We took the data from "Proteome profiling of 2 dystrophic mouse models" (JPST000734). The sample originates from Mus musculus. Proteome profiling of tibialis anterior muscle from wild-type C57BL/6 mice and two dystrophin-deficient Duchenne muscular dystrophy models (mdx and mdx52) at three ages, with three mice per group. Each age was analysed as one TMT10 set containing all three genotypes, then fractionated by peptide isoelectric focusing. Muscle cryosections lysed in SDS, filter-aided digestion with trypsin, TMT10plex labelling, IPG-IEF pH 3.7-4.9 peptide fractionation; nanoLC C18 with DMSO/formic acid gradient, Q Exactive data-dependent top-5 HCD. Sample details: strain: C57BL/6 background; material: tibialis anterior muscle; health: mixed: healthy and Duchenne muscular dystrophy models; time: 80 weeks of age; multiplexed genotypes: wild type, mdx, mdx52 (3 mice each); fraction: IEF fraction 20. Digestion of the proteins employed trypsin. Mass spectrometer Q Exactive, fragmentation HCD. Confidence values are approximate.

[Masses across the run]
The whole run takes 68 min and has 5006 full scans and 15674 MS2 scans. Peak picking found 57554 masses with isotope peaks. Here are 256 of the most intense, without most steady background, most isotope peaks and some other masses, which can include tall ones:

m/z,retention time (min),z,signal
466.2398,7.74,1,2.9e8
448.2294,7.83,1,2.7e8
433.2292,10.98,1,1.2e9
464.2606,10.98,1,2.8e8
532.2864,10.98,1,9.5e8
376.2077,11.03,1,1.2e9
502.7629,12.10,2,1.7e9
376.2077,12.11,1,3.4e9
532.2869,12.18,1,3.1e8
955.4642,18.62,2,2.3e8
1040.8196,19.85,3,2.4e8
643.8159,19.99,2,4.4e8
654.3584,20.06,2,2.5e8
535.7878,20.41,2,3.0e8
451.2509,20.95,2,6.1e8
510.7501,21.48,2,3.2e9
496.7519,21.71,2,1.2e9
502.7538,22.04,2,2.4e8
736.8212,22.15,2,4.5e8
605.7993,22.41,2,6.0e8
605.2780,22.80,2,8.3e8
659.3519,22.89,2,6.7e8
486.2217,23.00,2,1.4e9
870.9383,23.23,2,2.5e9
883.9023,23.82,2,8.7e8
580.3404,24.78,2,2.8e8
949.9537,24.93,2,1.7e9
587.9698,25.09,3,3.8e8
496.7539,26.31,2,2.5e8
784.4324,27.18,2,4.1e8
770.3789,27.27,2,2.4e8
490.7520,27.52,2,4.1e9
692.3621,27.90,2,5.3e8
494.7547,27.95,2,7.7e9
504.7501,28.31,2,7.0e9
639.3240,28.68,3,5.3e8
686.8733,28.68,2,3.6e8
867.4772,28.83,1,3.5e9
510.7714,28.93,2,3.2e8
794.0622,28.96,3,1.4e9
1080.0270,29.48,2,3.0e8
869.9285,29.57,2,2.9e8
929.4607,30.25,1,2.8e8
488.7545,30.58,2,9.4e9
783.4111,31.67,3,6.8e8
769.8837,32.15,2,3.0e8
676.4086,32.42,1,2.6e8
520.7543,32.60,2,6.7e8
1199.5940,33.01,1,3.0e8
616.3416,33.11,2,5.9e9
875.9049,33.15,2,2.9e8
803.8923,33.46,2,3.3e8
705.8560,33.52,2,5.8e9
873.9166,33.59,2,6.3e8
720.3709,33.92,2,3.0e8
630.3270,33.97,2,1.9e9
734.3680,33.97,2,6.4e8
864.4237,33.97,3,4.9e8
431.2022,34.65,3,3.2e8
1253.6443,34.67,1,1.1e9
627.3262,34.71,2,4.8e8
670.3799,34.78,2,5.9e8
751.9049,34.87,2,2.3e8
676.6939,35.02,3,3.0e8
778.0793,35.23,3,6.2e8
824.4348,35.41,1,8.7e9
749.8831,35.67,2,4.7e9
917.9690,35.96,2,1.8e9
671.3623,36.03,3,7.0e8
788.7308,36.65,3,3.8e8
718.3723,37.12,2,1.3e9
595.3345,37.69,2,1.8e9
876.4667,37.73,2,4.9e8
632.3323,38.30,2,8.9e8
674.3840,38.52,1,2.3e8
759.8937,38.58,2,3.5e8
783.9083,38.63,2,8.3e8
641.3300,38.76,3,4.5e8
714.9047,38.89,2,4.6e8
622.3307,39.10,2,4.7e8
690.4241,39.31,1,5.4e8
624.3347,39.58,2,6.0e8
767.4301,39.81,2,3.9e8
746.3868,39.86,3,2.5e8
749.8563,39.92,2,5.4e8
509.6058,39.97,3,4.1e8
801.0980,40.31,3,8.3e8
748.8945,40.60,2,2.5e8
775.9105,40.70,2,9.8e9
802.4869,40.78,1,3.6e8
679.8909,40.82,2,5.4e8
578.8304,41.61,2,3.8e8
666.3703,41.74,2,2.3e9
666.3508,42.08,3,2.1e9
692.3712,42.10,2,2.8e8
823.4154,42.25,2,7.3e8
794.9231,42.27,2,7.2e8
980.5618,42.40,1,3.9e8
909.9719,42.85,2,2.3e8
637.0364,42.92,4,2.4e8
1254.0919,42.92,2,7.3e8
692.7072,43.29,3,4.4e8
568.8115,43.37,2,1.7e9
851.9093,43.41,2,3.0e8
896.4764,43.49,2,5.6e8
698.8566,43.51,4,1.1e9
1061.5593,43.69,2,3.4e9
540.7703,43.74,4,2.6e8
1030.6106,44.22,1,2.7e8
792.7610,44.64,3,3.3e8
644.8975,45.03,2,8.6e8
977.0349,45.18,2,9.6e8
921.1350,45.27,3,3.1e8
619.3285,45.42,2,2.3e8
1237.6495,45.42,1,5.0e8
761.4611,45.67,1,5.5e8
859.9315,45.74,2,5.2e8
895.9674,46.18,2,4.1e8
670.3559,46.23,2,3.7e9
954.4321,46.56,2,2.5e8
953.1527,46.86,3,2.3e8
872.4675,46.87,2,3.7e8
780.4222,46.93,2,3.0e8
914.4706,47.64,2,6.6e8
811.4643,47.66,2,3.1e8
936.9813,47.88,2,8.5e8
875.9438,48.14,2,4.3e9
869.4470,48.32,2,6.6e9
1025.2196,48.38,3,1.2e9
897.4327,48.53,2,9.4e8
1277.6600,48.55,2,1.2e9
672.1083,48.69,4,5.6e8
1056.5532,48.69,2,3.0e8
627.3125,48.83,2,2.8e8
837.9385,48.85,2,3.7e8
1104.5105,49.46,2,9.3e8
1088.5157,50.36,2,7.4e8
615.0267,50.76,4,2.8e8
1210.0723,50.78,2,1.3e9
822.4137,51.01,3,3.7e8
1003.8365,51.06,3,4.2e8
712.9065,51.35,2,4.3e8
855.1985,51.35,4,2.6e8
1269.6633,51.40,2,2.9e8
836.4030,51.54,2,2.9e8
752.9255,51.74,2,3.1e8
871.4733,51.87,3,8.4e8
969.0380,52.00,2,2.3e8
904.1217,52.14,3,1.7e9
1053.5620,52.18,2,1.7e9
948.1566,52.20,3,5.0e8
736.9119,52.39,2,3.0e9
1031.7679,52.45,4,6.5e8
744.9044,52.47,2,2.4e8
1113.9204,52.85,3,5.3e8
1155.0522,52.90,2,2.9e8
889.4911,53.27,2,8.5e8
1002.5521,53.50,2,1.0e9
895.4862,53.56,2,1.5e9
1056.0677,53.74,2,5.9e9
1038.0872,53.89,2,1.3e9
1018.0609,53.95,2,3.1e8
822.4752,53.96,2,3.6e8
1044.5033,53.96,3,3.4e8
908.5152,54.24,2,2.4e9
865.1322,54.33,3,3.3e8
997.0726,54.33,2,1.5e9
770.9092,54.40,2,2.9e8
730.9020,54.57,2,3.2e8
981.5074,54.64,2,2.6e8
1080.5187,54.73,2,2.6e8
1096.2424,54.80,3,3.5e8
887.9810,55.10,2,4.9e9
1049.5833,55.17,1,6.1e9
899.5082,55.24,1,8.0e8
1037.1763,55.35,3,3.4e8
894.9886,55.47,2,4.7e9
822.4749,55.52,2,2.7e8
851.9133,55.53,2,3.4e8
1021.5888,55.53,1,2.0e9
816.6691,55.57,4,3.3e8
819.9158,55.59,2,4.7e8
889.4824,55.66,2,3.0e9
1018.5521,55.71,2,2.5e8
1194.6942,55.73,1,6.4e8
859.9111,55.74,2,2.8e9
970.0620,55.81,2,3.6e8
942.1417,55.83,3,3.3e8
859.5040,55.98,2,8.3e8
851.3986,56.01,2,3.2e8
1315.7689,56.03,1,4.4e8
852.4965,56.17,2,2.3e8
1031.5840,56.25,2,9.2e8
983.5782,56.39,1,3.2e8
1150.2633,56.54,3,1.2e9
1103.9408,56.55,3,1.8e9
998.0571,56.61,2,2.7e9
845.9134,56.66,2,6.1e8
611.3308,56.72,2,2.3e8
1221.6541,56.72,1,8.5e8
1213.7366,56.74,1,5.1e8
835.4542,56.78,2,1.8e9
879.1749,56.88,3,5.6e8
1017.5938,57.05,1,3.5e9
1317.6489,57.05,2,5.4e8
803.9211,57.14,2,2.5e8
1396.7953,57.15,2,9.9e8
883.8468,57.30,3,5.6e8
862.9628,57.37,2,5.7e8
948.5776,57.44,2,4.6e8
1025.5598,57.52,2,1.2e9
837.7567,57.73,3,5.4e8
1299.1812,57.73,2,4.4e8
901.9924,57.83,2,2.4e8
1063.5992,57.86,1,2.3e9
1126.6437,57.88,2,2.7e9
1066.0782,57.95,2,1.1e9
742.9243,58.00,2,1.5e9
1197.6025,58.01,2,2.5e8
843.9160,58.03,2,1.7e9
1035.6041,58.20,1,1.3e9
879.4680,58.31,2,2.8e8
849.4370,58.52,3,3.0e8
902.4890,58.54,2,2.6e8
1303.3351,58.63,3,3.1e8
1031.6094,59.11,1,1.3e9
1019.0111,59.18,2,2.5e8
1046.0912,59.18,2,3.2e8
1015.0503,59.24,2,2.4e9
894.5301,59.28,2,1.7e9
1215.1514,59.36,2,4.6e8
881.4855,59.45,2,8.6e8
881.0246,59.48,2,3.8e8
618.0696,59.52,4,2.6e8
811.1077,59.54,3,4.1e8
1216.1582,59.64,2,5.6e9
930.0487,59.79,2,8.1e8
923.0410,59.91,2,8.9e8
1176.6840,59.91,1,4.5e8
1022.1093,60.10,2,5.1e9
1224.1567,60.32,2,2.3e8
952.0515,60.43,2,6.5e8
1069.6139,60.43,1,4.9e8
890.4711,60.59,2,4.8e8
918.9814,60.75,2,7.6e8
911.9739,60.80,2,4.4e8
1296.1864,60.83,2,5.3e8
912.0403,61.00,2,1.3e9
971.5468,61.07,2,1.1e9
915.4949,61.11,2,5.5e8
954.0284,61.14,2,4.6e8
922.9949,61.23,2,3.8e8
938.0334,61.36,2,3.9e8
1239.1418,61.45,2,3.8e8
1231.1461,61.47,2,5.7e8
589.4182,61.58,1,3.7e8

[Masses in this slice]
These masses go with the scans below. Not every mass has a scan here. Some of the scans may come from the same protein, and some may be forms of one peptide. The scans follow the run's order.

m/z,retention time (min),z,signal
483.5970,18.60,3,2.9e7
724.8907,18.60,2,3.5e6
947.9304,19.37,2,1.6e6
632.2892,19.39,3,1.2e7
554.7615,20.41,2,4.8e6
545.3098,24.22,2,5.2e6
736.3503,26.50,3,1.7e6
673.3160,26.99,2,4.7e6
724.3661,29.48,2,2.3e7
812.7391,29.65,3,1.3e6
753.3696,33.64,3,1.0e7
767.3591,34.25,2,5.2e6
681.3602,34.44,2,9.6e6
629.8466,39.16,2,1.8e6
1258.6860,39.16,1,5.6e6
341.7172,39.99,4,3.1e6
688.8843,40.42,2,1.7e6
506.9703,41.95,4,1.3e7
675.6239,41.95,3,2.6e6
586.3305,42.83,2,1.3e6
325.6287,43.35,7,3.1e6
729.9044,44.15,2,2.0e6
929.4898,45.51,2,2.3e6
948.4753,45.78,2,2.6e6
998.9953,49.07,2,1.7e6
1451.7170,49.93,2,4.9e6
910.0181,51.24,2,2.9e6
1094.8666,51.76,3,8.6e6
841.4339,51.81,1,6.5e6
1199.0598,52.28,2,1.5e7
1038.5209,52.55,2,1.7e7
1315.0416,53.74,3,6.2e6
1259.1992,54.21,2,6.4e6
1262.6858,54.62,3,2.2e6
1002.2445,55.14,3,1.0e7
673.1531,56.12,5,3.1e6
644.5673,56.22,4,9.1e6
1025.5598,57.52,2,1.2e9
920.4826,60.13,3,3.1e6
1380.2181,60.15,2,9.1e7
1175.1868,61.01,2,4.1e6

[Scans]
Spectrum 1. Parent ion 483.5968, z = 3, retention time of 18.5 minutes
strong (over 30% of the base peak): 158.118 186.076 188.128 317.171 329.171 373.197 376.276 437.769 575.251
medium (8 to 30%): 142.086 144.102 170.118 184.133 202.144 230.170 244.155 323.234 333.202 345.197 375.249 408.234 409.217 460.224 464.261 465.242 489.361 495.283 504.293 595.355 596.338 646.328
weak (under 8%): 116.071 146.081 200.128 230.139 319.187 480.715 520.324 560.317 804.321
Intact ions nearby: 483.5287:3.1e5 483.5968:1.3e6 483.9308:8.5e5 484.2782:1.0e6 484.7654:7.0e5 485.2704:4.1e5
Proposed sequence: [TMT6plex]-DDDGGDRIK[TMT6plex] [99%]
Fragment matches: 376.276 y1; 489.361 y2; 323.234 y3(2+); 437.769 y6(2+); 495.283 y7(2+); 345.197 b1; 460.224 b2; 575.251 b3; 804.321 b6; 480.715 b7(2+); 230.170 whole tag

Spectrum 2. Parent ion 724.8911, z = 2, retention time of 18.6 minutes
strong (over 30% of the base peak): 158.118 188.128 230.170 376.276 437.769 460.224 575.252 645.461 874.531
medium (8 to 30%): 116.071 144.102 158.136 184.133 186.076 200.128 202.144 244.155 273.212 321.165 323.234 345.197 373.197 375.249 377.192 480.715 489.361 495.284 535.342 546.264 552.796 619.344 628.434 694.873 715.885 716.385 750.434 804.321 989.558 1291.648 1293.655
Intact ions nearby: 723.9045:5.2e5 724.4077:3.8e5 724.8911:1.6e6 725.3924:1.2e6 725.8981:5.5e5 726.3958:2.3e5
The same neutral mass as scan 1, in a different charge state and at about the same time. The peaks in common include scan 1's b2, b3, b6, b7(2+), y1, y2, y6(2+) and y7(2+).
Proposed sequence: [TMT6plex]-DDDGGDRIK[TMT6plex] [99%]
Fragment matches: 376.276 y1; 489.361 y2; 645.461 y3; 874.531 y6; 437.769 y6(2+); 989.558 y7; 495.284 y7(2+); 552.796 y8(2+); 345.197 b1; 460.224 b2; 575.252 b3; 804.321 b6; 480.715 b7(2+); 628.434 y3-NH3; 715.885 parent-H2O(2+); 716.385 parent-NH3(2+); 230.170 whole tag

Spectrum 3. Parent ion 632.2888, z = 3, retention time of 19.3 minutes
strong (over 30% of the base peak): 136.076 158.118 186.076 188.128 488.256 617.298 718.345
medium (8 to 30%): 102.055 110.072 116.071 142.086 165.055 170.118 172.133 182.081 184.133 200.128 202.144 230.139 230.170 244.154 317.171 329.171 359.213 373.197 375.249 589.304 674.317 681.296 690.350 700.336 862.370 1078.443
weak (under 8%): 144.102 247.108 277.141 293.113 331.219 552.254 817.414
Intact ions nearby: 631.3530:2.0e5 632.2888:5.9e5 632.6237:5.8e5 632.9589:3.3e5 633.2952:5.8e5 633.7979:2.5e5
Proposed sequence: [TMT6plex]-EEETVSEHREEEY [99%]
Fragment matches: 182.081 y1; 862.370 y6; 1078.443 y8; 359.213 b1; 488.256 b2; 617.298 b3; 718.345 b4; 817.414 b5; 293.113 y2-H2O; 700.336 b4-H2O; 331.219 a1; 589.304 a3; 690.350 a4; 552.254 EHRE internal; 102.055 imm. E; 110.072 imm. H; 136.076 imm. Y; 230.170 whole tag

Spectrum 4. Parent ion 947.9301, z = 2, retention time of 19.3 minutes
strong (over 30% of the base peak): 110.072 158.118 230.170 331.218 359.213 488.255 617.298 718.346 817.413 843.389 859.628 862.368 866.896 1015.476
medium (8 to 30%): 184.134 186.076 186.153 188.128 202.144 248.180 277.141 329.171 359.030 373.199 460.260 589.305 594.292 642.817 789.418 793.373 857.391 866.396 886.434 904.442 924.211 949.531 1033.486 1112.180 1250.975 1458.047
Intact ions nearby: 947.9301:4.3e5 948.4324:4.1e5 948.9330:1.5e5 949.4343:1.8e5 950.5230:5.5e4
Same neutral mass as scan 3, at another charge and at about the same time. Recurring here: scan 3's b1, b2, b3, b4, b5 and y6.
Proposed sequence: [TMT6plex]-EEETVSEHREEEY [99%]
Fragment matches: 862.368 y6; 359.213 b1; 488.255 b2; 617.298 b3; 718.346 b4; 817.413 b5; 904.442 b6; 1033.486 b7; 857.391 b12(2+); 886.434 b6-H2O; 1015.476 b7-H2O; 331.218 a1; 460.260 a2; 589.305 a3; 789.418 a5; 110.072 imm. H; 230.170 whole tag

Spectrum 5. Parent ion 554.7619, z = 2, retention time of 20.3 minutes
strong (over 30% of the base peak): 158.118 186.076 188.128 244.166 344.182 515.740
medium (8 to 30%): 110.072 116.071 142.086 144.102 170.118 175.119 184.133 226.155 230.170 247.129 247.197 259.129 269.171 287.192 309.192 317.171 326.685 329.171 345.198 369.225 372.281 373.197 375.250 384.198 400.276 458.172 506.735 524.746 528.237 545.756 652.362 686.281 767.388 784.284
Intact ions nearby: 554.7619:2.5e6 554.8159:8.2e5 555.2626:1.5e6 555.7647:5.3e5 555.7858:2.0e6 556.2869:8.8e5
Proposed sequence: unidentified

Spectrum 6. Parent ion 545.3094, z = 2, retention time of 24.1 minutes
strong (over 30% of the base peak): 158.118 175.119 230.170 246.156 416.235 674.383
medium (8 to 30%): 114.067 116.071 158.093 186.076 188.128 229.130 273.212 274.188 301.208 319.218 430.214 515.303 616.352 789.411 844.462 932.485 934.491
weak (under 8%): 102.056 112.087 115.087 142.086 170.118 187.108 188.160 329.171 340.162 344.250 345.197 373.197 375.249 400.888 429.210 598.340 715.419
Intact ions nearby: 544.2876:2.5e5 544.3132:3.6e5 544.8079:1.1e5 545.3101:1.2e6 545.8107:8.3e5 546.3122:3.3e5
Proposed sequence: [TMT6plex]-AN[Deamidated]VTVEAR [99%]
Fragment matches: 175.119 y1; 246.156 y2; 674.383 y6; 789.411 y7; 301.208 b1; 416.235 b2; 515.303 b3; 616.352 b4; 715.419 b5; 844.462 b6; 158.093 y1-NH3; 229.130 y2-NH3; 598.340 b4-H2O; 273.212 a1; 102.056 imm. E; 112.087 imm. R-NH3; 230.170 whole tag

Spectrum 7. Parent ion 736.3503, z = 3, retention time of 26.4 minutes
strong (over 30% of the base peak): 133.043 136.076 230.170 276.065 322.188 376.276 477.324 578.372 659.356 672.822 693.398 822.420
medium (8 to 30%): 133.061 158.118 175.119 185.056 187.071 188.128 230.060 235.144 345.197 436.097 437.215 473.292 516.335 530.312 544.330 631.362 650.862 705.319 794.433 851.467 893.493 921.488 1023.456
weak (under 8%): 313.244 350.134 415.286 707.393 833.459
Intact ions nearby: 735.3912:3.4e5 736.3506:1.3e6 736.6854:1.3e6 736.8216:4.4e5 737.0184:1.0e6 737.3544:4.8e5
Proposed sequence: DK[TMT6plex]GEYVC[Carbamidomethyl]DC[Carbamidomethyl]GTDTTK[TMT6plex] [99%]
Fragment matches: 376.276 y1; 477.324 y2; 578.372 y3; 693.398 y4; 851.467 y6; 473.292 b2; 530.312 b3; 659.356 b4; 822.420 b5; 921.488 b6; 833.459 y6-H2O; 631.362 a4; 893.493 a6; 187.071 GE internal; 276.065 C[Carbamidomethyl]D internal; 350.134 GEY internal; 415.286 K[TMT6plex]G internal; 436.097 C[Carbamidomethyl]DC[Carbamidomethyl] internal; 544.330 K[TMT6plex]GE internal; 707.393 K[TMT6plex]GEY internal; 133.043 imm. C(cam); 136.076 imm. Y; 230.170 whole tag

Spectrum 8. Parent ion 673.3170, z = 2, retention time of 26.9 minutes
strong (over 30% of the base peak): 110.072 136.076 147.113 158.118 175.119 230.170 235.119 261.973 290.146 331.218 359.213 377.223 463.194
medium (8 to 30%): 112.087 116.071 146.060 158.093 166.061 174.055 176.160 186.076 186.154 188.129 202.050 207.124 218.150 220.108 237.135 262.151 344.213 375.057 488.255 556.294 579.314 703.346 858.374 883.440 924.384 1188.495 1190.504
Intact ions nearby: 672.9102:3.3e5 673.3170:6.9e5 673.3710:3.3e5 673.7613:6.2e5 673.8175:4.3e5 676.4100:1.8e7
Proposed sequence: [TMT6plex]-EEGGTYW[Dioxidation]SR [90%]
Fragment matches: 175.119 y1; 262.151 y2; 858.374 y7; 359.213 b1; 488.255 b2; 703.346 b5; 158.093 y1-NH3; 463.194 y3-NH3; 331.218 a1; 112.087 imm. R-NH3; 136.076 imm. Y; 230.170 whole tag

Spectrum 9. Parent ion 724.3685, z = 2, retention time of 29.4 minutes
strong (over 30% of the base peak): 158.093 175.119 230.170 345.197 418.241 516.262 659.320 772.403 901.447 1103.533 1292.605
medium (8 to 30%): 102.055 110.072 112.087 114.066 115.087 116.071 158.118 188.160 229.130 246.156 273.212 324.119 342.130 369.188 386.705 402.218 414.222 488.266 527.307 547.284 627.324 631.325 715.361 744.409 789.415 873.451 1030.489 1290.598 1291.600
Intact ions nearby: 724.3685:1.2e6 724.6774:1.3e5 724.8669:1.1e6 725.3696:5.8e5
Proposed sequence: [TMT6plex]-DGNE[Methyl]LEETAAR [90%]
Fragment matches: 175.119 y1; 246.156 y2; 418.241 y4; 547.284 y5; 789.415 y7; 1103.533 y10; 345.197 b1; 402.218 b2; 516.262 b3; 659.320 b4; 772.403 b5; 901.447 b6; 1030.489 b7; 158.093 y1-NH3; 229.130 y2-NH3; 488.266 a3; 631.325 a4; 744.409 a5; 873.451 a6; 715.361 parent-H2O(2+); 102.055 imm. E; 112.087 imm. R-NH3; 230.170 whole tag

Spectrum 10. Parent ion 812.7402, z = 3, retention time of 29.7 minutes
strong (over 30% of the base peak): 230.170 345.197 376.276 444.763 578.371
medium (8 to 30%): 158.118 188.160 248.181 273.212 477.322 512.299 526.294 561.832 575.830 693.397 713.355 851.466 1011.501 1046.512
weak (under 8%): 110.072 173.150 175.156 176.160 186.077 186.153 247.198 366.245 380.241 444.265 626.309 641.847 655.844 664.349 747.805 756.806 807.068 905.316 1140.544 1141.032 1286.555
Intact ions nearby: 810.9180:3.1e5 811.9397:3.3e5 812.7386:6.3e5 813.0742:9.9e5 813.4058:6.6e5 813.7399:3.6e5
Relative to scan 7, the neutral mass is about 229.17 Da heavier. Recurring here: scan 7's y1, y2, y3, y4 and y6.
Proposed sequence: [TMT6plex]-DK[TMT6plex]GEYVC[Carbamidomethyl]DC[Carbamidomethyl]GTDTTK[TMT6plex] [99%]
Fragment matches: 376.276 y1; 477.322 y2; 578.371 y3; 693.397 y4; 851.466 y6; 1011.501 y7; 1286.555 y9; 1046.512 y14(2+); 345.197 b1; 380.241 b3(2+); 444.763 b4(2+); 526.294 b5(2+); 575.830 b6(2+); 655.844 b7(2+); 713.355 b8(2+); 807.068 parent-NH3(3+); 230.170 whole tag

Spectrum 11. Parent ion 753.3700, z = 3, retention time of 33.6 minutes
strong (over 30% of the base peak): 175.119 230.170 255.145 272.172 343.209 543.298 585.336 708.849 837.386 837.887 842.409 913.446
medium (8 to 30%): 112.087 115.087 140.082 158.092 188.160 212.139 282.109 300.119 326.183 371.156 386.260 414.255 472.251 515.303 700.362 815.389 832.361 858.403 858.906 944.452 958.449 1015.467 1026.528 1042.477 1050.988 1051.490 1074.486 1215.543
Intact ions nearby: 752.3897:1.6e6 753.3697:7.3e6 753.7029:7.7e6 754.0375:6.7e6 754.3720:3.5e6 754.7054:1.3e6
Proposed sequence: [TMT6plex]-PSEPSDAITC[Carbamidomethyl]RDDLEAPR [99%]
Fragment matches: 175.119 y1; 272.172 y2; 343.209 y3; 472.251 y4; 585.336 y5; 700.362 y6; 815.389 y7; 708.849 y12(2+); 858.403 y15(2+); 414.255 b2; 543.298 b3; 842.409 b6; 913.446 b7; 1026.528 b8; 837.386 b13(2+); 958.449 b15(2+); 158.092 y1-NH3; 255.145 y2-NH3; 326.183 y3-NH3; 1215.543 y10-NH3; 386.260 a2; 515.303 a3; 282.109 PSD-H2O internal; 300.119 PSD internal; 371.156 PSDA internal; 112.087 imm. R-NH3; 230.170 whole tag; 837.887 b13(2+)+i; 858.906 y15(2+)+i

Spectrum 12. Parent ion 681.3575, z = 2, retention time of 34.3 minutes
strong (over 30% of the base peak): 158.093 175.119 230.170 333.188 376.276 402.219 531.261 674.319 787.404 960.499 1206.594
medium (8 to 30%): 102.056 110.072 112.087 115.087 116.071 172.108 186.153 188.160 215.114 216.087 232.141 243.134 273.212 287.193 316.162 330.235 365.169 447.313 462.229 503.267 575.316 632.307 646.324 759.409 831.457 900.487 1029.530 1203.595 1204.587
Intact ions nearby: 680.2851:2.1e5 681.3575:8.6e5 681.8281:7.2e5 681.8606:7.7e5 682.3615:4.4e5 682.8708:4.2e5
Proposed sequence: [TMT6plex]-GDEE[Methyl]IIETGR [90%]
Fragment matches: 175.119 y1; 232.141 y2; 333.188 y3; 462.229 y4; 575.316 y5; 831.457 y7; 960.499 y8; 287.193 b1; 402.219 b2; 531.261 b3; 674.319 b4; 787.404 b5; 900.487 b6; 1029.530 b7; 158.093 y1-NH3; 215.114 y2-NH3; 316.162 y3-NH3; 503.267 a3; 646.324 a4; 759.409 a5; 243.134 IE internal; 102.056 imm. E; 112.087 imm. R-NH3; 230.170 whole tag

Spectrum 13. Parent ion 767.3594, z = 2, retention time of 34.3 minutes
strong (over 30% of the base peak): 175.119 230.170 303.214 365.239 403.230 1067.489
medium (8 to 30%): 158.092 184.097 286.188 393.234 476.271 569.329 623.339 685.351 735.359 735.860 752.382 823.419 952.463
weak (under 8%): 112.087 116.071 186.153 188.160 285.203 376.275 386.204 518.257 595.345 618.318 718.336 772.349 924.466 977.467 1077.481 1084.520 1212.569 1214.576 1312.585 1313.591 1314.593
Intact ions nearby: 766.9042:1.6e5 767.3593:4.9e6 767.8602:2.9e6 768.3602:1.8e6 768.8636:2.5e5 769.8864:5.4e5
Proposed sequence: [TMT6plex]-YM[Oxidation]FEAEDK[Succinyl]R [85%]
Fragment matches: 175.119 y1; 403.230 y2; 518.257 y3; 718.336 y5; 393.234 b1; 158.092 y1-NH3; 386.204 y2-NH3; 1077.481 y8-CH4SO; 476.271 b2-CH4SO; 623.339 b3-CH4SO; 752.382 b4-CH4SO; 823.419 b5-CH4SO; 952.463 b6-CH4SO; 1067.489 b7-CH4SO; 365.239 a1; 735.359 parent-CH4SO(2+); 112.087 imm. R-NH3; 230.170 whole tag; 735.860 parent-CH4SO(2+)+i

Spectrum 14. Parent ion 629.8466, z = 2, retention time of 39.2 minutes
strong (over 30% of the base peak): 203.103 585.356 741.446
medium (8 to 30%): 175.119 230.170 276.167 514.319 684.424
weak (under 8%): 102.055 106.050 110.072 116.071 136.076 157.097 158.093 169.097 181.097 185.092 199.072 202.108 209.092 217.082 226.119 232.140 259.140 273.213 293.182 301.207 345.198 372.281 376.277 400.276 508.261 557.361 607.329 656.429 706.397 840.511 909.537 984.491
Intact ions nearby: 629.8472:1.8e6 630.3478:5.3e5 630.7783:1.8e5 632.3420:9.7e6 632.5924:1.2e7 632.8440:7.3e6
Proposed sequence: [TMT6plex]-AVNAVGVSEPS [99%]
Fragment matches: 106.050 y1; 203.103 y2; 301.207 b1; 400.276 b2; 514.319 b3; 585.356 b4; 684.424 b5; 741.446 b6; 840.511 b7; 185.092 y2-H2O; 909.537 b8-H2O; 273.213 a1; 372.281 a2; 557.361 a4; 656.429 a5; 157.097 VG internal; 199.072 SE-H2O internal; 217.082 SE internal; 102.055 imm. E; 230.170 whole tag

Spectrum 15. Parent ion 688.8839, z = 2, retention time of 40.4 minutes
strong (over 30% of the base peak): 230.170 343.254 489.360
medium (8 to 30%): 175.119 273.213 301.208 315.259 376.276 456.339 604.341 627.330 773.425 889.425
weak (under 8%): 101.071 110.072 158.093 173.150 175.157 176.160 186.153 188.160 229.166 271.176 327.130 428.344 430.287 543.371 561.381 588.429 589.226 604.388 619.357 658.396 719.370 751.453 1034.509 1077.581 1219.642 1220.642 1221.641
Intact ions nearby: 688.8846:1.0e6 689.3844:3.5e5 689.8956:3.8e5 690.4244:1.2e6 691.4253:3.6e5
Proposed sequence: [TMT6plex]-LSIDDTSQIR [99%]
Fragment matches: 175.119 y1; 604.341 y5; 719.370 y6; 1034.509 y9; 343.254 b1; 430.287 b2; 543.371 b3; 658.396 b4; 773.425 b5; 158.093 y1-NH3; 271.176 y2-NH3; 315.259 a1; 101.071 imm. Q; 230.170 whole tag

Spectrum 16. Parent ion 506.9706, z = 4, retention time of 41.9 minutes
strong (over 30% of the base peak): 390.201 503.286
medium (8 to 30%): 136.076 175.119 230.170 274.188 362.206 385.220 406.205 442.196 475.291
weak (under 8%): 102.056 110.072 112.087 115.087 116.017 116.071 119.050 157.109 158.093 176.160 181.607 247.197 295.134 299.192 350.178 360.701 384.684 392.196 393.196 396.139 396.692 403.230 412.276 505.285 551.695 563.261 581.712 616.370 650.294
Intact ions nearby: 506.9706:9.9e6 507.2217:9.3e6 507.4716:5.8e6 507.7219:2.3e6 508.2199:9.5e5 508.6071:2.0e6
Proposed sequence: [TMT6plex]-C[Carbamidomethyl]LLNDEAEYSC[Carbamidomethyl]EVR plus a calcium ion in place of two protons (+37.947 Da), site not determined [90%]
Fragment matches: 175.119 y1; 274.188 y2; 403.230 y3; 563.261 y4; 650.294 y5; 390.201 b1; 503.286 b2; 616.370 b3; 157.109 y1-H2O; 158.093 y1-NH3; 385.220 y3-H2O; 581.712 y9-H2O(2+); 362.206 a1; 475.291 a2; 102.056 imm. E; 112.087 imm. R-NH3; 136.076 imm. Y; 230.170 whole tag

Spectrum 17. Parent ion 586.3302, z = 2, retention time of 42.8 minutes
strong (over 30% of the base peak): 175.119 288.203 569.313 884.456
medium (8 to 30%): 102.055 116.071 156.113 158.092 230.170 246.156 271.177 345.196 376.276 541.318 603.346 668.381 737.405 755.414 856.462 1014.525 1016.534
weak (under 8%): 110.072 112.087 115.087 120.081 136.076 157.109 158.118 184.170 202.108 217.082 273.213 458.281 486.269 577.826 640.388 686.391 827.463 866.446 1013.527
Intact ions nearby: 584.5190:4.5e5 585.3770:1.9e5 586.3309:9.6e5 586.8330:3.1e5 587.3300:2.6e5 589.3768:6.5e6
Proposed sequence: [TMT6plex]-DLE[Dehydrated]VSEIR [90%]
Fragment matches: 175.119 y1; 288.203 y2; 603.346 y5; 827.463 y7; 345.196 b1; 458.281 b2; 569.313 b3; 668.381 b4; 755.414 b5; 884.456 b6; 157.109 y1-H2O; 158.092 y1-NH3; 271.177 y2-NH3; 486.269 y4-H2O; 737.405 b5-H2O; 866.446 b6-H2O; 541.318 a3; 640.388 a4; 856.462 a6; 217.082 SE internal; 102.055 imm. E; 112.087 imm. R-NH3; 230.170 whole tag

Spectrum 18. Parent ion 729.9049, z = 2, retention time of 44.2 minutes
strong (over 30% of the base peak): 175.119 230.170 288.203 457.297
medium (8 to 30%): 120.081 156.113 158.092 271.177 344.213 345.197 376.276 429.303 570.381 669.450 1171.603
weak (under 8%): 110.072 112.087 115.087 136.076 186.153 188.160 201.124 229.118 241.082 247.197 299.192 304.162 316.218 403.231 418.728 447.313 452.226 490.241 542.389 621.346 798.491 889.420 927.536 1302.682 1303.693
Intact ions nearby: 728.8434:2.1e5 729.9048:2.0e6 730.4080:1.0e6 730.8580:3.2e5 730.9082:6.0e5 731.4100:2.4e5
Proposed sequence: [TMT6plex]-NLIVEEEDLR [99%]
Fragment matches: 175.119 y1; 288.203 y2; 403.231 y3; 889.420 y7; 344.213 b1; 457.297 b2; 570.381 b3; 669.450 b4; 798.491 b5; 927.536 b6; 1171.603 b8; 158.092 y1-NH3; 271.177 y2-NH3; 316.218 a1; 429.303 a2; 542.389 a3; 201.124 VE-CO internal; 229.118 VE internal; 112.087 imm. R-NH3; 230.170 whole tag

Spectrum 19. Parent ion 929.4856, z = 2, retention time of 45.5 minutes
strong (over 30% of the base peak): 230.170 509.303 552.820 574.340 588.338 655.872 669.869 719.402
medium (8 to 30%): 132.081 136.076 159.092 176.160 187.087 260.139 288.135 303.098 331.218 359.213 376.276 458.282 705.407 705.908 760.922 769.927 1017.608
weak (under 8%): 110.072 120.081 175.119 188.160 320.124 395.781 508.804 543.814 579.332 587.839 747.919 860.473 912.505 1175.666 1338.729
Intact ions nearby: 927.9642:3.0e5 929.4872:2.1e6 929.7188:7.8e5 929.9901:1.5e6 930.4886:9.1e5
Proposed sequence: [TMT6plex]-EVSK[TMT6plex]DSAYVTWD [99%]
Fragment matches: 320.124 y2; 359.213 b1; 458.282 b2; 1017.608 b5; 552.820 b6(2+); 1175.666 b7; 588.338 b7(2+); 1338.729 b8; 669.869 b8(2+); 719.402 b9(2+); 769.927 b10(2+); 543.814 b6-H2O(2+); 579.332 b7-H2O(2+); 760.922 b10-H2O(2+); 331.218 a1; 260.139 TW-CO internal; 288.135 TW internal; 136.076 imm. Y; 159.092 imm. W; 230.170 whole tag

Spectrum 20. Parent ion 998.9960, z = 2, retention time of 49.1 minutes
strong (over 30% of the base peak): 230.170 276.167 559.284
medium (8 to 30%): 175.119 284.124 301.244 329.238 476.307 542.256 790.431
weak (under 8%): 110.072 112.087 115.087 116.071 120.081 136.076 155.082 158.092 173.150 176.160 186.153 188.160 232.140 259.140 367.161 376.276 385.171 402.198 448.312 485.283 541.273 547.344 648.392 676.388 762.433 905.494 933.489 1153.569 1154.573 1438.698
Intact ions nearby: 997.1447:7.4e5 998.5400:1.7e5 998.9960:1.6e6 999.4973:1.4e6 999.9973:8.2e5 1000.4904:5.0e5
Proposed sequence: [TMT6plex]-VFAENE[Methyl]YGIGDPGETR [90%]
Fragment matches: 175.119 y1; 276.167 y2; 559.284 y5; 329.238 b1; 476.307 b2; 547.344 b3; 676.388 b4; 790.431 b5; 933.489 b6; 1153.569 b8; 1438.698 b11; 158.092 y1-NH3; 259.140 y2-NH3; 541.273 y5-H2O; 542.256 y5-NH3; 301.244 a1; 448.312 a2; 648.392 a4; 762.433 a5; 905.494 a6; 155.082 PG internal; 284.124 PGE internal; 385.171 PGET internal; 112.087 imm. R-NH3; 120.081 imm. F; 136.076 imm. Y; 230.170 whole tag; 1154.573 b8+i

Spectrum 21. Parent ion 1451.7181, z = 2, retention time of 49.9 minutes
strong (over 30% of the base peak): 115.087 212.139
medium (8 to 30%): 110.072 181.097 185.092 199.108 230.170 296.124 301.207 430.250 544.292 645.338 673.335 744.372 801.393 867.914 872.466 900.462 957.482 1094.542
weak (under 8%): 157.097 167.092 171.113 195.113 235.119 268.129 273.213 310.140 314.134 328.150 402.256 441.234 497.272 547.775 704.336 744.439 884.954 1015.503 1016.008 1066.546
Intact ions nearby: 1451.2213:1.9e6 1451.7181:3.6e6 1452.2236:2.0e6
Proposed sequence: [TMT6plex]-AENEAGVGHPSEPTEILSIEDPTSPP [90%]
Fragment matches: 301.207 b1; 430.250 b2; 544.292 b3; 673.335 b4; 744.372 b5; 801.393 b6; 900.462 b7; 957.482 b8; 1094.542 b9; 867.914 b15(2+); 195.113 y2-H2O; 1015.503 b18-H2O(2+); 273.213 a1; 402.256 a2; 645.338 a4; 872.466 a7; 1066.546 a9; 296.124 PSE-H2O internal; 310.140 EPT-H2O internal; 314.134 PSE internal; 328.150 EPT internal; 441.234 PTEI internal; 110.072 imm. H; 230.170 whole tag; 1016.008 b18-H2O(2+)+i

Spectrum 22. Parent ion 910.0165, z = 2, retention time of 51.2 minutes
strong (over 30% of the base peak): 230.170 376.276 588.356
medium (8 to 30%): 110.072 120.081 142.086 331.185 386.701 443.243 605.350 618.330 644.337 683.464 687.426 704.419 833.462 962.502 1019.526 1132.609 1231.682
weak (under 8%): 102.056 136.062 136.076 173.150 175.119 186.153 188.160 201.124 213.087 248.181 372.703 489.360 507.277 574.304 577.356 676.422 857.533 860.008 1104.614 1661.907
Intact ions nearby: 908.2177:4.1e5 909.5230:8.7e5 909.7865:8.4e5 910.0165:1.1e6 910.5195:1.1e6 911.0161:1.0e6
Proposed sequence: [TMT6plex]-FK[Succinyl]VEEGIVPDK[TMT6plex] [90%]
Fragment matches: 376.276 y1; 588.356 y3; 687.426 y4; 857.533 y6; 605.350 b2; 704.419 b3; 833.462 b4; 962.502 b5; 1019.526 b6; 1132.609 b7; 1231.682 b8; 577.356 a2; 676.422 a3; 1104.614 a7; 213.087 PD internal; 102.056 imm. E; 120.081 imm. F; 230.170 whole tag

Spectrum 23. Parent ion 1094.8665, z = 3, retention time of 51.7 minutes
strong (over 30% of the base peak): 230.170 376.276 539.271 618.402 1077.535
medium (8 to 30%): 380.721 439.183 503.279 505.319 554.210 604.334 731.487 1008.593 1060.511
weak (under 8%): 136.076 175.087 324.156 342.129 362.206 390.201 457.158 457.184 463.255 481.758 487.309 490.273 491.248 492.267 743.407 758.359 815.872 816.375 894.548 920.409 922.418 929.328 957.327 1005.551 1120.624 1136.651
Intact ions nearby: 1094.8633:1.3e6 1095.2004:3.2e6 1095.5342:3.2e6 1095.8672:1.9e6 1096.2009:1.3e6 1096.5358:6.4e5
Proposed sequence: [TMT6plex]-C[Carbamidomethyl]TIRW[Oxidation]DPPEDDGGC[Carbamidomethyl]EIQNYILEK[TMT6plex] [90%]
Fragment matches: 376.276 y1; 505.319 y2; 618.402 y3; 731.487 y4; 894.548 y5; 1008.593 y6; 1136.651 y7; 390.201 b1; 491.248 b2; 604.334 b3; 380.721 b4(2+); 481.758 b5(2+); 1077.535 b6; 539.271 b6(2+); 758.359 b10(2+); 815.872 b11(2+); 487.309 y2-H2O; 743.407 b4-NH3; 1060.511 b6-NH3; 362.206 a1; 463.255 a2; 324.156 PPE internal; 342.129 PED internal; 439.183 DPPE internal; 457.158 PEDD internal; 554.210 PPEDD internal; 136.076 imm. Y; 230.170 whole tag; 816.375 b11(2+)+i

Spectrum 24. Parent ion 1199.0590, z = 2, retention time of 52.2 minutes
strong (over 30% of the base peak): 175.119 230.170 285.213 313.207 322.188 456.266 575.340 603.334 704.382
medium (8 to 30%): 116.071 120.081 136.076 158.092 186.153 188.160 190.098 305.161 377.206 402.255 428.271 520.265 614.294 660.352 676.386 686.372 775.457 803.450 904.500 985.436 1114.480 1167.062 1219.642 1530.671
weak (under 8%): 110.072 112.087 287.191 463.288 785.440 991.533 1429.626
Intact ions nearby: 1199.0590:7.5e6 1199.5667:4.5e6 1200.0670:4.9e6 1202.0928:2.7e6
Proposed sequence: [TMT6plex]-M[Oxidation]E[Methyl]FTVTSLDENQEYEFR [90%]
Fragment matches: 175.119 y1; 322.188 y2; 614.294 y4; 985.436 y7; 1114.480 y8; 1429.626 y11; 1530.671 y12; 377.206 b1; 520.265 b2; 158.092 y1-NH3; 305.161 y2-NH3; 456.266 b2-CH4SO; 603.334 b3-CH4SO; 704.382 b4-CH4SO; 803.450 b5-CH4SO; 904.500 b6-CH4SO; 991.533 b7-CH4SO; 1219.642 b9-CH4SO; 1167.062 parent-CH4SO(2+); 112.087 imm. R-NH3; 120.081 imm. F; 136.076 imm. Y; 230.170 whole tag

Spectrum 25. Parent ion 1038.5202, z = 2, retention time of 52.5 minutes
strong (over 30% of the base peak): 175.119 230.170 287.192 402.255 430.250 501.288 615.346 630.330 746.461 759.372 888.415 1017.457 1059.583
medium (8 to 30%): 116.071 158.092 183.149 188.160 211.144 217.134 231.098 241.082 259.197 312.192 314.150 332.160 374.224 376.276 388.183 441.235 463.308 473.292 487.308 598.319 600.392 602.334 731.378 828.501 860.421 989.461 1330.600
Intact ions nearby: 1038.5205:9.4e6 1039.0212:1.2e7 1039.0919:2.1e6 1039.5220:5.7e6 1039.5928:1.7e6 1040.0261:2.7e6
Proposed sequence: [TMT6plex]-GE[Methyl]AEEEEPFSLPLTER [90%]
Fragment matches: 175.119 y1; 615.346 y5; 1059.583 y9; 287.192 b1; 430.250 b2; 501.288 b3; 630.330 b4; 759.372 b5; 888.415 b6; 1017.457 b7; 158.092 y1-NH3; 388.183 y3-NH3; 598.319 y5-NH3; 1330.600 b10-H2O; 259.197 a1; 402.255 a2; 473.292 a3; 602.334 a4; 731.378 a5; 860.421 a6; 989.461 a7; 183.149 LP-CO internal; 211.144 LP internal; 231.098 TE internal; 312.192 PLT internal; 314.150 PFS-H2O internal; 332.160 PFS internal; 441.235 PLTE internal; 230.170 whole tag

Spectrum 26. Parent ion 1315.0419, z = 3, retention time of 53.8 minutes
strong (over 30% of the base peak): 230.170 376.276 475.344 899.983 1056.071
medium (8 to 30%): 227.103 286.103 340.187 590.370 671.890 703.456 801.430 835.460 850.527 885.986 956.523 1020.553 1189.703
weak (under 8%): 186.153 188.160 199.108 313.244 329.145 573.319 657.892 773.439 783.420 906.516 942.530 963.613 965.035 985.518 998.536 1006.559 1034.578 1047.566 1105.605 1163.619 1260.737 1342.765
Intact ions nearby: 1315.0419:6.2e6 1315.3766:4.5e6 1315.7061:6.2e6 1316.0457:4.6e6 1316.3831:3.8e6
Proposed sequence: [TMT6plex]-QGASK[Succinyl]PSK[TMT6plex]PTEEIQAVDTQEAPEIFLDVK[TMT6plex] [90%]
Fragment matches: 376.276 y1; 475.344 y2; 590.370 y3; 703.456 y4; 850.527 y5; 963.613 y6; 1189.703 y8; 1260.737 y9; 573.319 b4; 801.430 b5; 985.518 b7; 1342.765 b8; 671.890 b8(2+); 835.460 b11(2+); 899.983 b12(2+); 956.523 b13(2+); 1020.553 b14(2+); 1056.071 b15(2+); 1105.605 b16(2+); 783.420 b5-H2O; 1047.566 b15-NH3(2+); 773.439 a5; 199.108 PT internal; 227.103 PE internal; 329.145 QEA internal; 340.187 PEI internal; 230.170 whole tag

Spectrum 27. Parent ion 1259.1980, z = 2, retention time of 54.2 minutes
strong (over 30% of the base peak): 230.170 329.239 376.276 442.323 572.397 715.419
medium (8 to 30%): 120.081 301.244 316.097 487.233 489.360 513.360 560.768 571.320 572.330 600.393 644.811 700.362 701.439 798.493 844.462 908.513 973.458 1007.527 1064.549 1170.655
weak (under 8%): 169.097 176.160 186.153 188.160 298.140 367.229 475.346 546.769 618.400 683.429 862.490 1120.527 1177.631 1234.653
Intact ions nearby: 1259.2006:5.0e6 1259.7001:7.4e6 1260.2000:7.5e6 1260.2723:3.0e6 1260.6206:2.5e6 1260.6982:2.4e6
Proposed sequence: [TMT6plex]-VLASN[Deamidated]EYGIGLPAETAEPVK[TMT6plex] [99%]
Fragment matches: 376.276 y1; 475.346 y2; 572.397 y3; 701.439 y4; 1170.655 y9; 329.239 b1; 442.323 b2; 513.360 b3; 600.393 b4; 715.419 b5; 844.462 b6; 1007.527 b7; 1064.549 b8; 1177.631 b9; 1234.653 b10; 683.429 y4-H2O; 301.244 a1; 169.097 PA internal; 298.140 PAE internal; 230.170 whole tag

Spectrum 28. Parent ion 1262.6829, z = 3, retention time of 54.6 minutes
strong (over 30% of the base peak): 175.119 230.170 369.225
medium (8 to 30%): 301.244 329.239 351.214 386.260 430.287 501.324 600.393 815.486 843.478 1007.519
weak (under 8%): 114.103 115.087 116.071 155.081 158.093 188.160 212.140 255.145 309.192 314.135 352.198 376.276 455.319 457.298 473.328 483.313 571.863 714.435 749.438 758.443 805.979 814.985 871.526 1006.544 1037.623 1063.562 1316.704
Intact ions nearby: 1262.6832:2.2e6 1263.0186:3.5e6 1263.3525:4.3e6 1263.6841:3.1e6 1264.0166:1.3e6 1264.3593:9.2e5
Proposed sequence: [TMT6plex]-VTAVNEYGPGVPTDIPK[TMT6plex]PVLASDPLSEPDPPR [90%]
Fragment matches: 175.119 y1; 369.225 y3; 1007.519 y9; 329.239 b1; 430.287 b2; 501.324 b3; 600.393 b4; 714.435 b5; 843.478 b6; 1006.544 b7; 1063.562 b8; 1316.704 b11; 158.093 y1-NH3; 255.145 y2-NH3; 351.214 y3-H2O; 352.198 y3-NH3; 483.313 b3-H2O; 301.244 a1; 473.328 a3; 815.486 a6; 155.081 GP internal; 314.135 PTD internal; 455.319 PK[TMT6plex] internal; 230.170 whole tag

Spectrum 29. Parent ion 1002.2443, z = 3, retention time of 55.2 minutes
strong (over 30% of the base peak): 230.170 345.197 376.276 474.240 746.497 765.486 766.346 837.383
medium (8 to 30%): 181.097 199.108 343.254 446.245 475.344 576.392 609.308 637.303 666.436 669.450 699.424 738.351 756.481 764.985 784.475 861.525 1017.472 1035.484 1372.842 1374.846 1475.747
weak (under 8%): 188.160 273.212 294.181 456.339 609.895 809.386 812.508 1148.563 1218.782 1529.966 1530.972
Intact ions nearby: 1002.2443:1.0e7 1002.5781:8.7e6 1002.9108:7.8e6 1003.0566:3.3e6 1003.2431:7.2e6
Proposed sequence: [TMT6plex]-DEYEAPTIVLDPTIK[TMT6plex]DGLTVK[TMT6plex] [99%]
Fragment matches: 376.276 y1; 475.344 y2; 576.392 y3; 746.497 y5; 861.525 y6; 1218.782 y7; 609.895 y7(2+); 666.436 y8(2+); 1529.966 y10; 765.486 y10(2+); 345.197 b1; 474.240 b2; 637.303 b3; 766.346 b4; 837.383 b5; 1035.484 b7; 1148.563 b8; 1475.747 b11; 756.481 y10-H2O(2+); 1017.472 b7-H2O; 446.245 a2; 609.308 a3; 738.351 a4; 809.386 a5; 181.097 PT-H2O internal; 199.108 PT internal; 669.450 PTIK[TMT6plex] internal; 784.475 PTIK[TMT6plex]D internal; 230.170 whole tag; 1530.972 y10+i

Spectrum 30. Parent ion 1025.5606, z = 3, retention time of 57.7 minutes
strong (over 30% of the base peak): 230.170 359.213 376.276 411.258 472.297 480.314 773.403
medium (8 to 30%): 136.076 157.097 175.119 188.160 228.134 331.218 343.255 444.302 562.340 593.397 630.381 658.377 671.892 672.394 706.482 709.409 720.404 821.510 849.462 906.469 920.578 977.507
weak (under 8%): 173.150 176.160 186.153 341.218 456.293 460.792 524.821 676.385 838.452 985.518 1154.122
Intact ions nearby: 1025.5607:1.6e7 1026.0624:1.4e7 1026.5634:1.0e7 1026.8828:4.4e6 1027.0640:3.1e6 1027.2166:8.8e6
Proposed sequence: [TMT6plex]-LHIIDVQLSDAGEYTC[Carbamidomethyl]VLRLGN[Deamidated]K[TMT6plex] at M+1 [60%]; [TMT6plex]-LHIIDVQLSDAGEYTC[Carbamidomethyl]VLRLGNK[TMT6plex] at M+2 [25%]
Either deamidation, or the instrument picked a heavier isotope.
Fragment matches under the best match: 376.276 y1; 343.255 b1; 480.314 b2; 593.397 b3; 706.482 b4; 821.510 b5; 411.258 b5(2+); 920.578 b6; 460.792 b6(2+); 524.821 b7(2+); 341.218 VQL internal; 136.076 imm. Y; 230.170 whole tag

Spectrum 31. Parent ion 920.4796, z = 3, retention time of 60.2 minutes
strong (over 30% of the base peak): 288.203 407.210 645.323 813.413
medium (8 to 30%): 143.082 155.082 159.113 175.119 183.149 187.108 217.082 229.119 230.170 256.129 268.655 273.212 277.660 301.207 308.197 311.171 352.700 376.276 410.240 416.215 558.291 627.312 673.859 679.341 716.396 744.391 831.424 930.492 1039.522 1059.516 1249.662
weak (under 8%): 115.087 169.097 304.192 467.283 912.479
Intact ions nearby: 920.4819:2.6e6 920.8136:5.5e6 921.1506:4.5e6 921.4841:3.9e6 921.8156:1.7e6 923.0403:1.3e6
Proposed sequence: [TMT6plex]-APC[Carbamidomethyl]SVSVLDTPGPPINFVFEDIR [99%]
Fragment matches: 175.119 y1; 288.203 y2; 679.341 y5; 1039.522 y8; 1249.662 y10; 673.859 y11(2+); 301.207 b1; 558.291 b3; 645.323 b4; 744.391 b5; 831.424 b6; 930.492 b7; 627.312 b4-H2O; 813.413 b6-H2O; 912.479 b7-H2O; 273.212 a1; 716.396 a5; 155.082 PG internal; 159.113 SV-CO internal; 169.097 SV-H2O internal; 187.108 SV internal; 217.082 DT internal; 229.119 LD internal; 256.129 TPG internal; 308.197 PPI internal; 230.170 whole tag

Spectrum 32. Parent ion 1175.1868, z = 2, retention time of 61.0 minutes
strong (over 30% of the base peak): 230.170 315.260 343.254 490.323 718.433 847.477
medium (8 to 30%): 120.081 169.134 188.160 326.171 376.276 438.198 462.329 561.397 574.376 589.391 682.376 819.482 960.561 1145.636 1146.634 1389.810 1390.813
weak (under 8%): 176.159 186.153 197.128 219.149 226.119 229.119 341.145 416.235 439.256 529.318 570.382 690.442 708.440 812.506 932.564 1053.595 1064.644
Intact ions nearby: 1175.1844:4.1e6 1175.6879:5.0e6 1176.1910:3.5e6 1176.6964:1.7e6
Proposed sequence: [TMT6plex]-LFVEEIPVEIIRPPQDIL [90%]
Fragment matches: 682.376 y6; 1064.644 y9; 1389.810 y12; 343.254 b1; 490.323 b2; 589.391 b3; 718.433 b4; 847.477 b5; 960.561 b6; 315.260 a1; 462.329 a2; 561.397 a3; 690.442 a4; 819.482 a5; 932.564 a6; 169.134 PV-CO internal; 197.128 PV internal; 226.119 PQ internal; 229.119 VE internal; 326.171 PVE internal; 341.145 PQD internal; 438.198 PPQD internal; 439.256 EIPV internal; 708.440 PVEIIR internal; 120.081 imm. F; 230.170 whole tag; 1390.813 y12+i

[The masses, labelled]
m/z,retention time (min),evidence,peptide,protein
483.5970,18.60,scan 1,[TMT6plex]-DDDGGDRIK[TMT6plex],Ttn
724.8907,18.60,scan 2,[TMT6plex]-DDDGGDRIK[TMT6plex],Ttn
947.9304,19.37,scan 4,[TMT6plex]-EEETVSEHREEEY,Ttn
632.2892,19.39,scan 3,[TMT6plex]-EEETVSEHREEEY,Ttn
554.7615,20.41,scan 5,unknown,-
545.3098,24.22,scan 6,[TMT6plex]-AN[Deamidated]VTVEAR,Ttn
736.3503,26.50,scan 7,DK[TMT6plex]GEYVC[Carbamidomethyl]DC[Carbamidomethyl]GTDTTK[TMT6plex],Ttn
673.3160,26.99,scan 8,[TMT6plex]-EEGGTYW[Dioxidation]SR,Ttn
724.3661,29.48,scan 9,[TMT6plex]-DGNE[Methyl]LEETAAR,Ttn
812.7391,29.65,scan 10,[TMT6plex]-DK[TMT6plex]GEYVC[Carbamidomethyl]DC[Carbamidomethyl]GTDTTK[TMT6plex],Ttn
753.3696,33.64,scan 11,[TMT6plex]-PSEPSDAITC[Carbamidomethyl]RDDLEAPR,Ttn
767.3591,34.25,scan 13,[TMT6plex]-YM[Oxidation]FEAEDK[Succinyl]R,Ttn
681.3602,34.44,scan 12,[TMT6plex]-GDEE[Methyl]IIETGR,Ttn
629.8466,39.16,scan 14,[TMT6plex]-AVNAVGVSEPS,Ttn
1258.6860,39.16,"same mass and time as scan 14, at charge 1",[TMT6plex]-AVNAVGVSEPS,Ttn
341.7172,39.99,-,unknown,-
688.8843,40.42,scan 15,[TMT6plex]-LSIDDTSQIR,Ttn
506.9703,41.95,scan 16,[TMT6plex]-C[Carbamidomethyl]LLNDEAEYSC[Carbamidomethyl]EVR with a calcium ion in place of two protons (+37.947 Da); the site is not settled,Ttn
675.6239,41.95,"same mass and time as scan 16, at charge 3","[TMT6plex]-C[Carbamidomethyl]LLNDEAEYSC[Carbamidomethyl]EVR and a calcium ion in place of two protons (+37.947 Da), position not fixed by the fragments",Ttn
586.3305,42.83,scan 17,[TMT6plex]-DLE[Dehydrated]VSEIR,Ttn
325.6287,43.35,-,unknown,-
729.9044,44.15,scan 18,[TMT6plex]-NLIVEEEDLR,Ttn
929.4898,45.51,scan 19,[TMT6plex]-EVSK[TMT6plex]DSAYVTWD,Ttn
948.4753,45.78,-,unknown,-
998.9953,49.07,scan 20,[TMT6plex]-VFAENE[Methyl]YGIGDPGETR,Ttn
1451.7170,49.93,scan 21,[TMT6plex]-AENEAGVGHPSEPTEILSIEDPTSPP,Ttn
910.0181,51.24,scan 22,[TMT6plex]-FK[Succinyl]VEEGIVPDK[TMT6plex],Ttn
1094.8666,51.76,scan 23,[TMT6plex]-C[Carbamidomethyl]TIRW[Oxidation]DPPEDDGGC[Carbamidomethyl]EIQNYILEK[TMT6plex],Ttn
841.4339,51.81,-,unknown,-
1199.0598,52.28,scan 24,[TMT6plex]-M[Oxidation]E[Methyl]FTVTSLDENQEYEFR,Ttn
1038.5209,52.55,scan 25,[TMT6plex]-GE[Methyl]AEEEEPFSLPLTER,Ttn
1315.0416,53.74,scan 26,[TMT6plex]-QGASK[Succinyl]PSK[TMT6plex]PTEEIQAVDTQEAPEIFLDVK[TMT6plex],Ttn
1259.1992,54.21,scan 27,[TMT6plex]-VLASN[Deamidated]EYGIGLPAETAEPVK[TMT6plex],Ttn
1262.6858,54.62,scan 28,[TMT6plex]-VTAVNEYGPGVPTDIPK[TMT6plex]PVLASDPLSEPDPPR,Ttn
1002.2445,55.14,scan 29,[TMT6plex]-DEYEAPTIVLDPTIK[TMT6plex]DGLTVK[TMT6plex],Ttn
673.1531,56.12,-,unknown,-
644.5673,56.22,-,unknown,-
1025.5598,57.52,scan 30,[TMT6plex]-LHIIDVQLSDAGEYTC[Carbamidomethyl]VLRLGN[Deamidated]K[TMT6plex] at M+1 (uncertain),"Ttn, if the peptide is right"
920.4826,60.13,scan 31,[TMT6plex]-APC[Carbamidomethyl]SVSVLDTPGPPINFVFEDIR,Ttn
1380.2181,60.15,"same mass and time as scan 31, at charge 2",[TMT6plex]-APC[Carbamidomethyl]SVSVLDTPGPPINFVFEDIR,Ttn
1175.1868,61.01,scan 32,[TMT6plex]-LFVEEIPVEIIRPPQDIL,Ttn

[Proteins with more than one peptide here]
- Scans 1, 2, 3, 4, 6, 7, 8, 9, 10, 11, 12, 13, 14, 15, 16, 17, 18, 19, 20, 21, 22, 23, 24, 25, 26, 27, 28, 29, 31 and 32: 27 peptides of Titin (Ttn, A2ASS6). These scans cover residues 10606-10618, 13516-13538, 13698-13706, 13779-13788, 14224-14237, 14287-14296, 14515-14524, 14694-14711, 15456-15484, 16049-16074, 16133-16143, 16151-16161, 16527-16542, 16581-16603, 17428-17436, 17725-17733, 19104-19111, 20102-20124, 20349-20365, 20561-20592, 21586-21597, 21649-21664, 22160-22180, 23232-23249, 26533-26543 and 27061-27080 of its 35213 residues. Scan 30 may belong here too.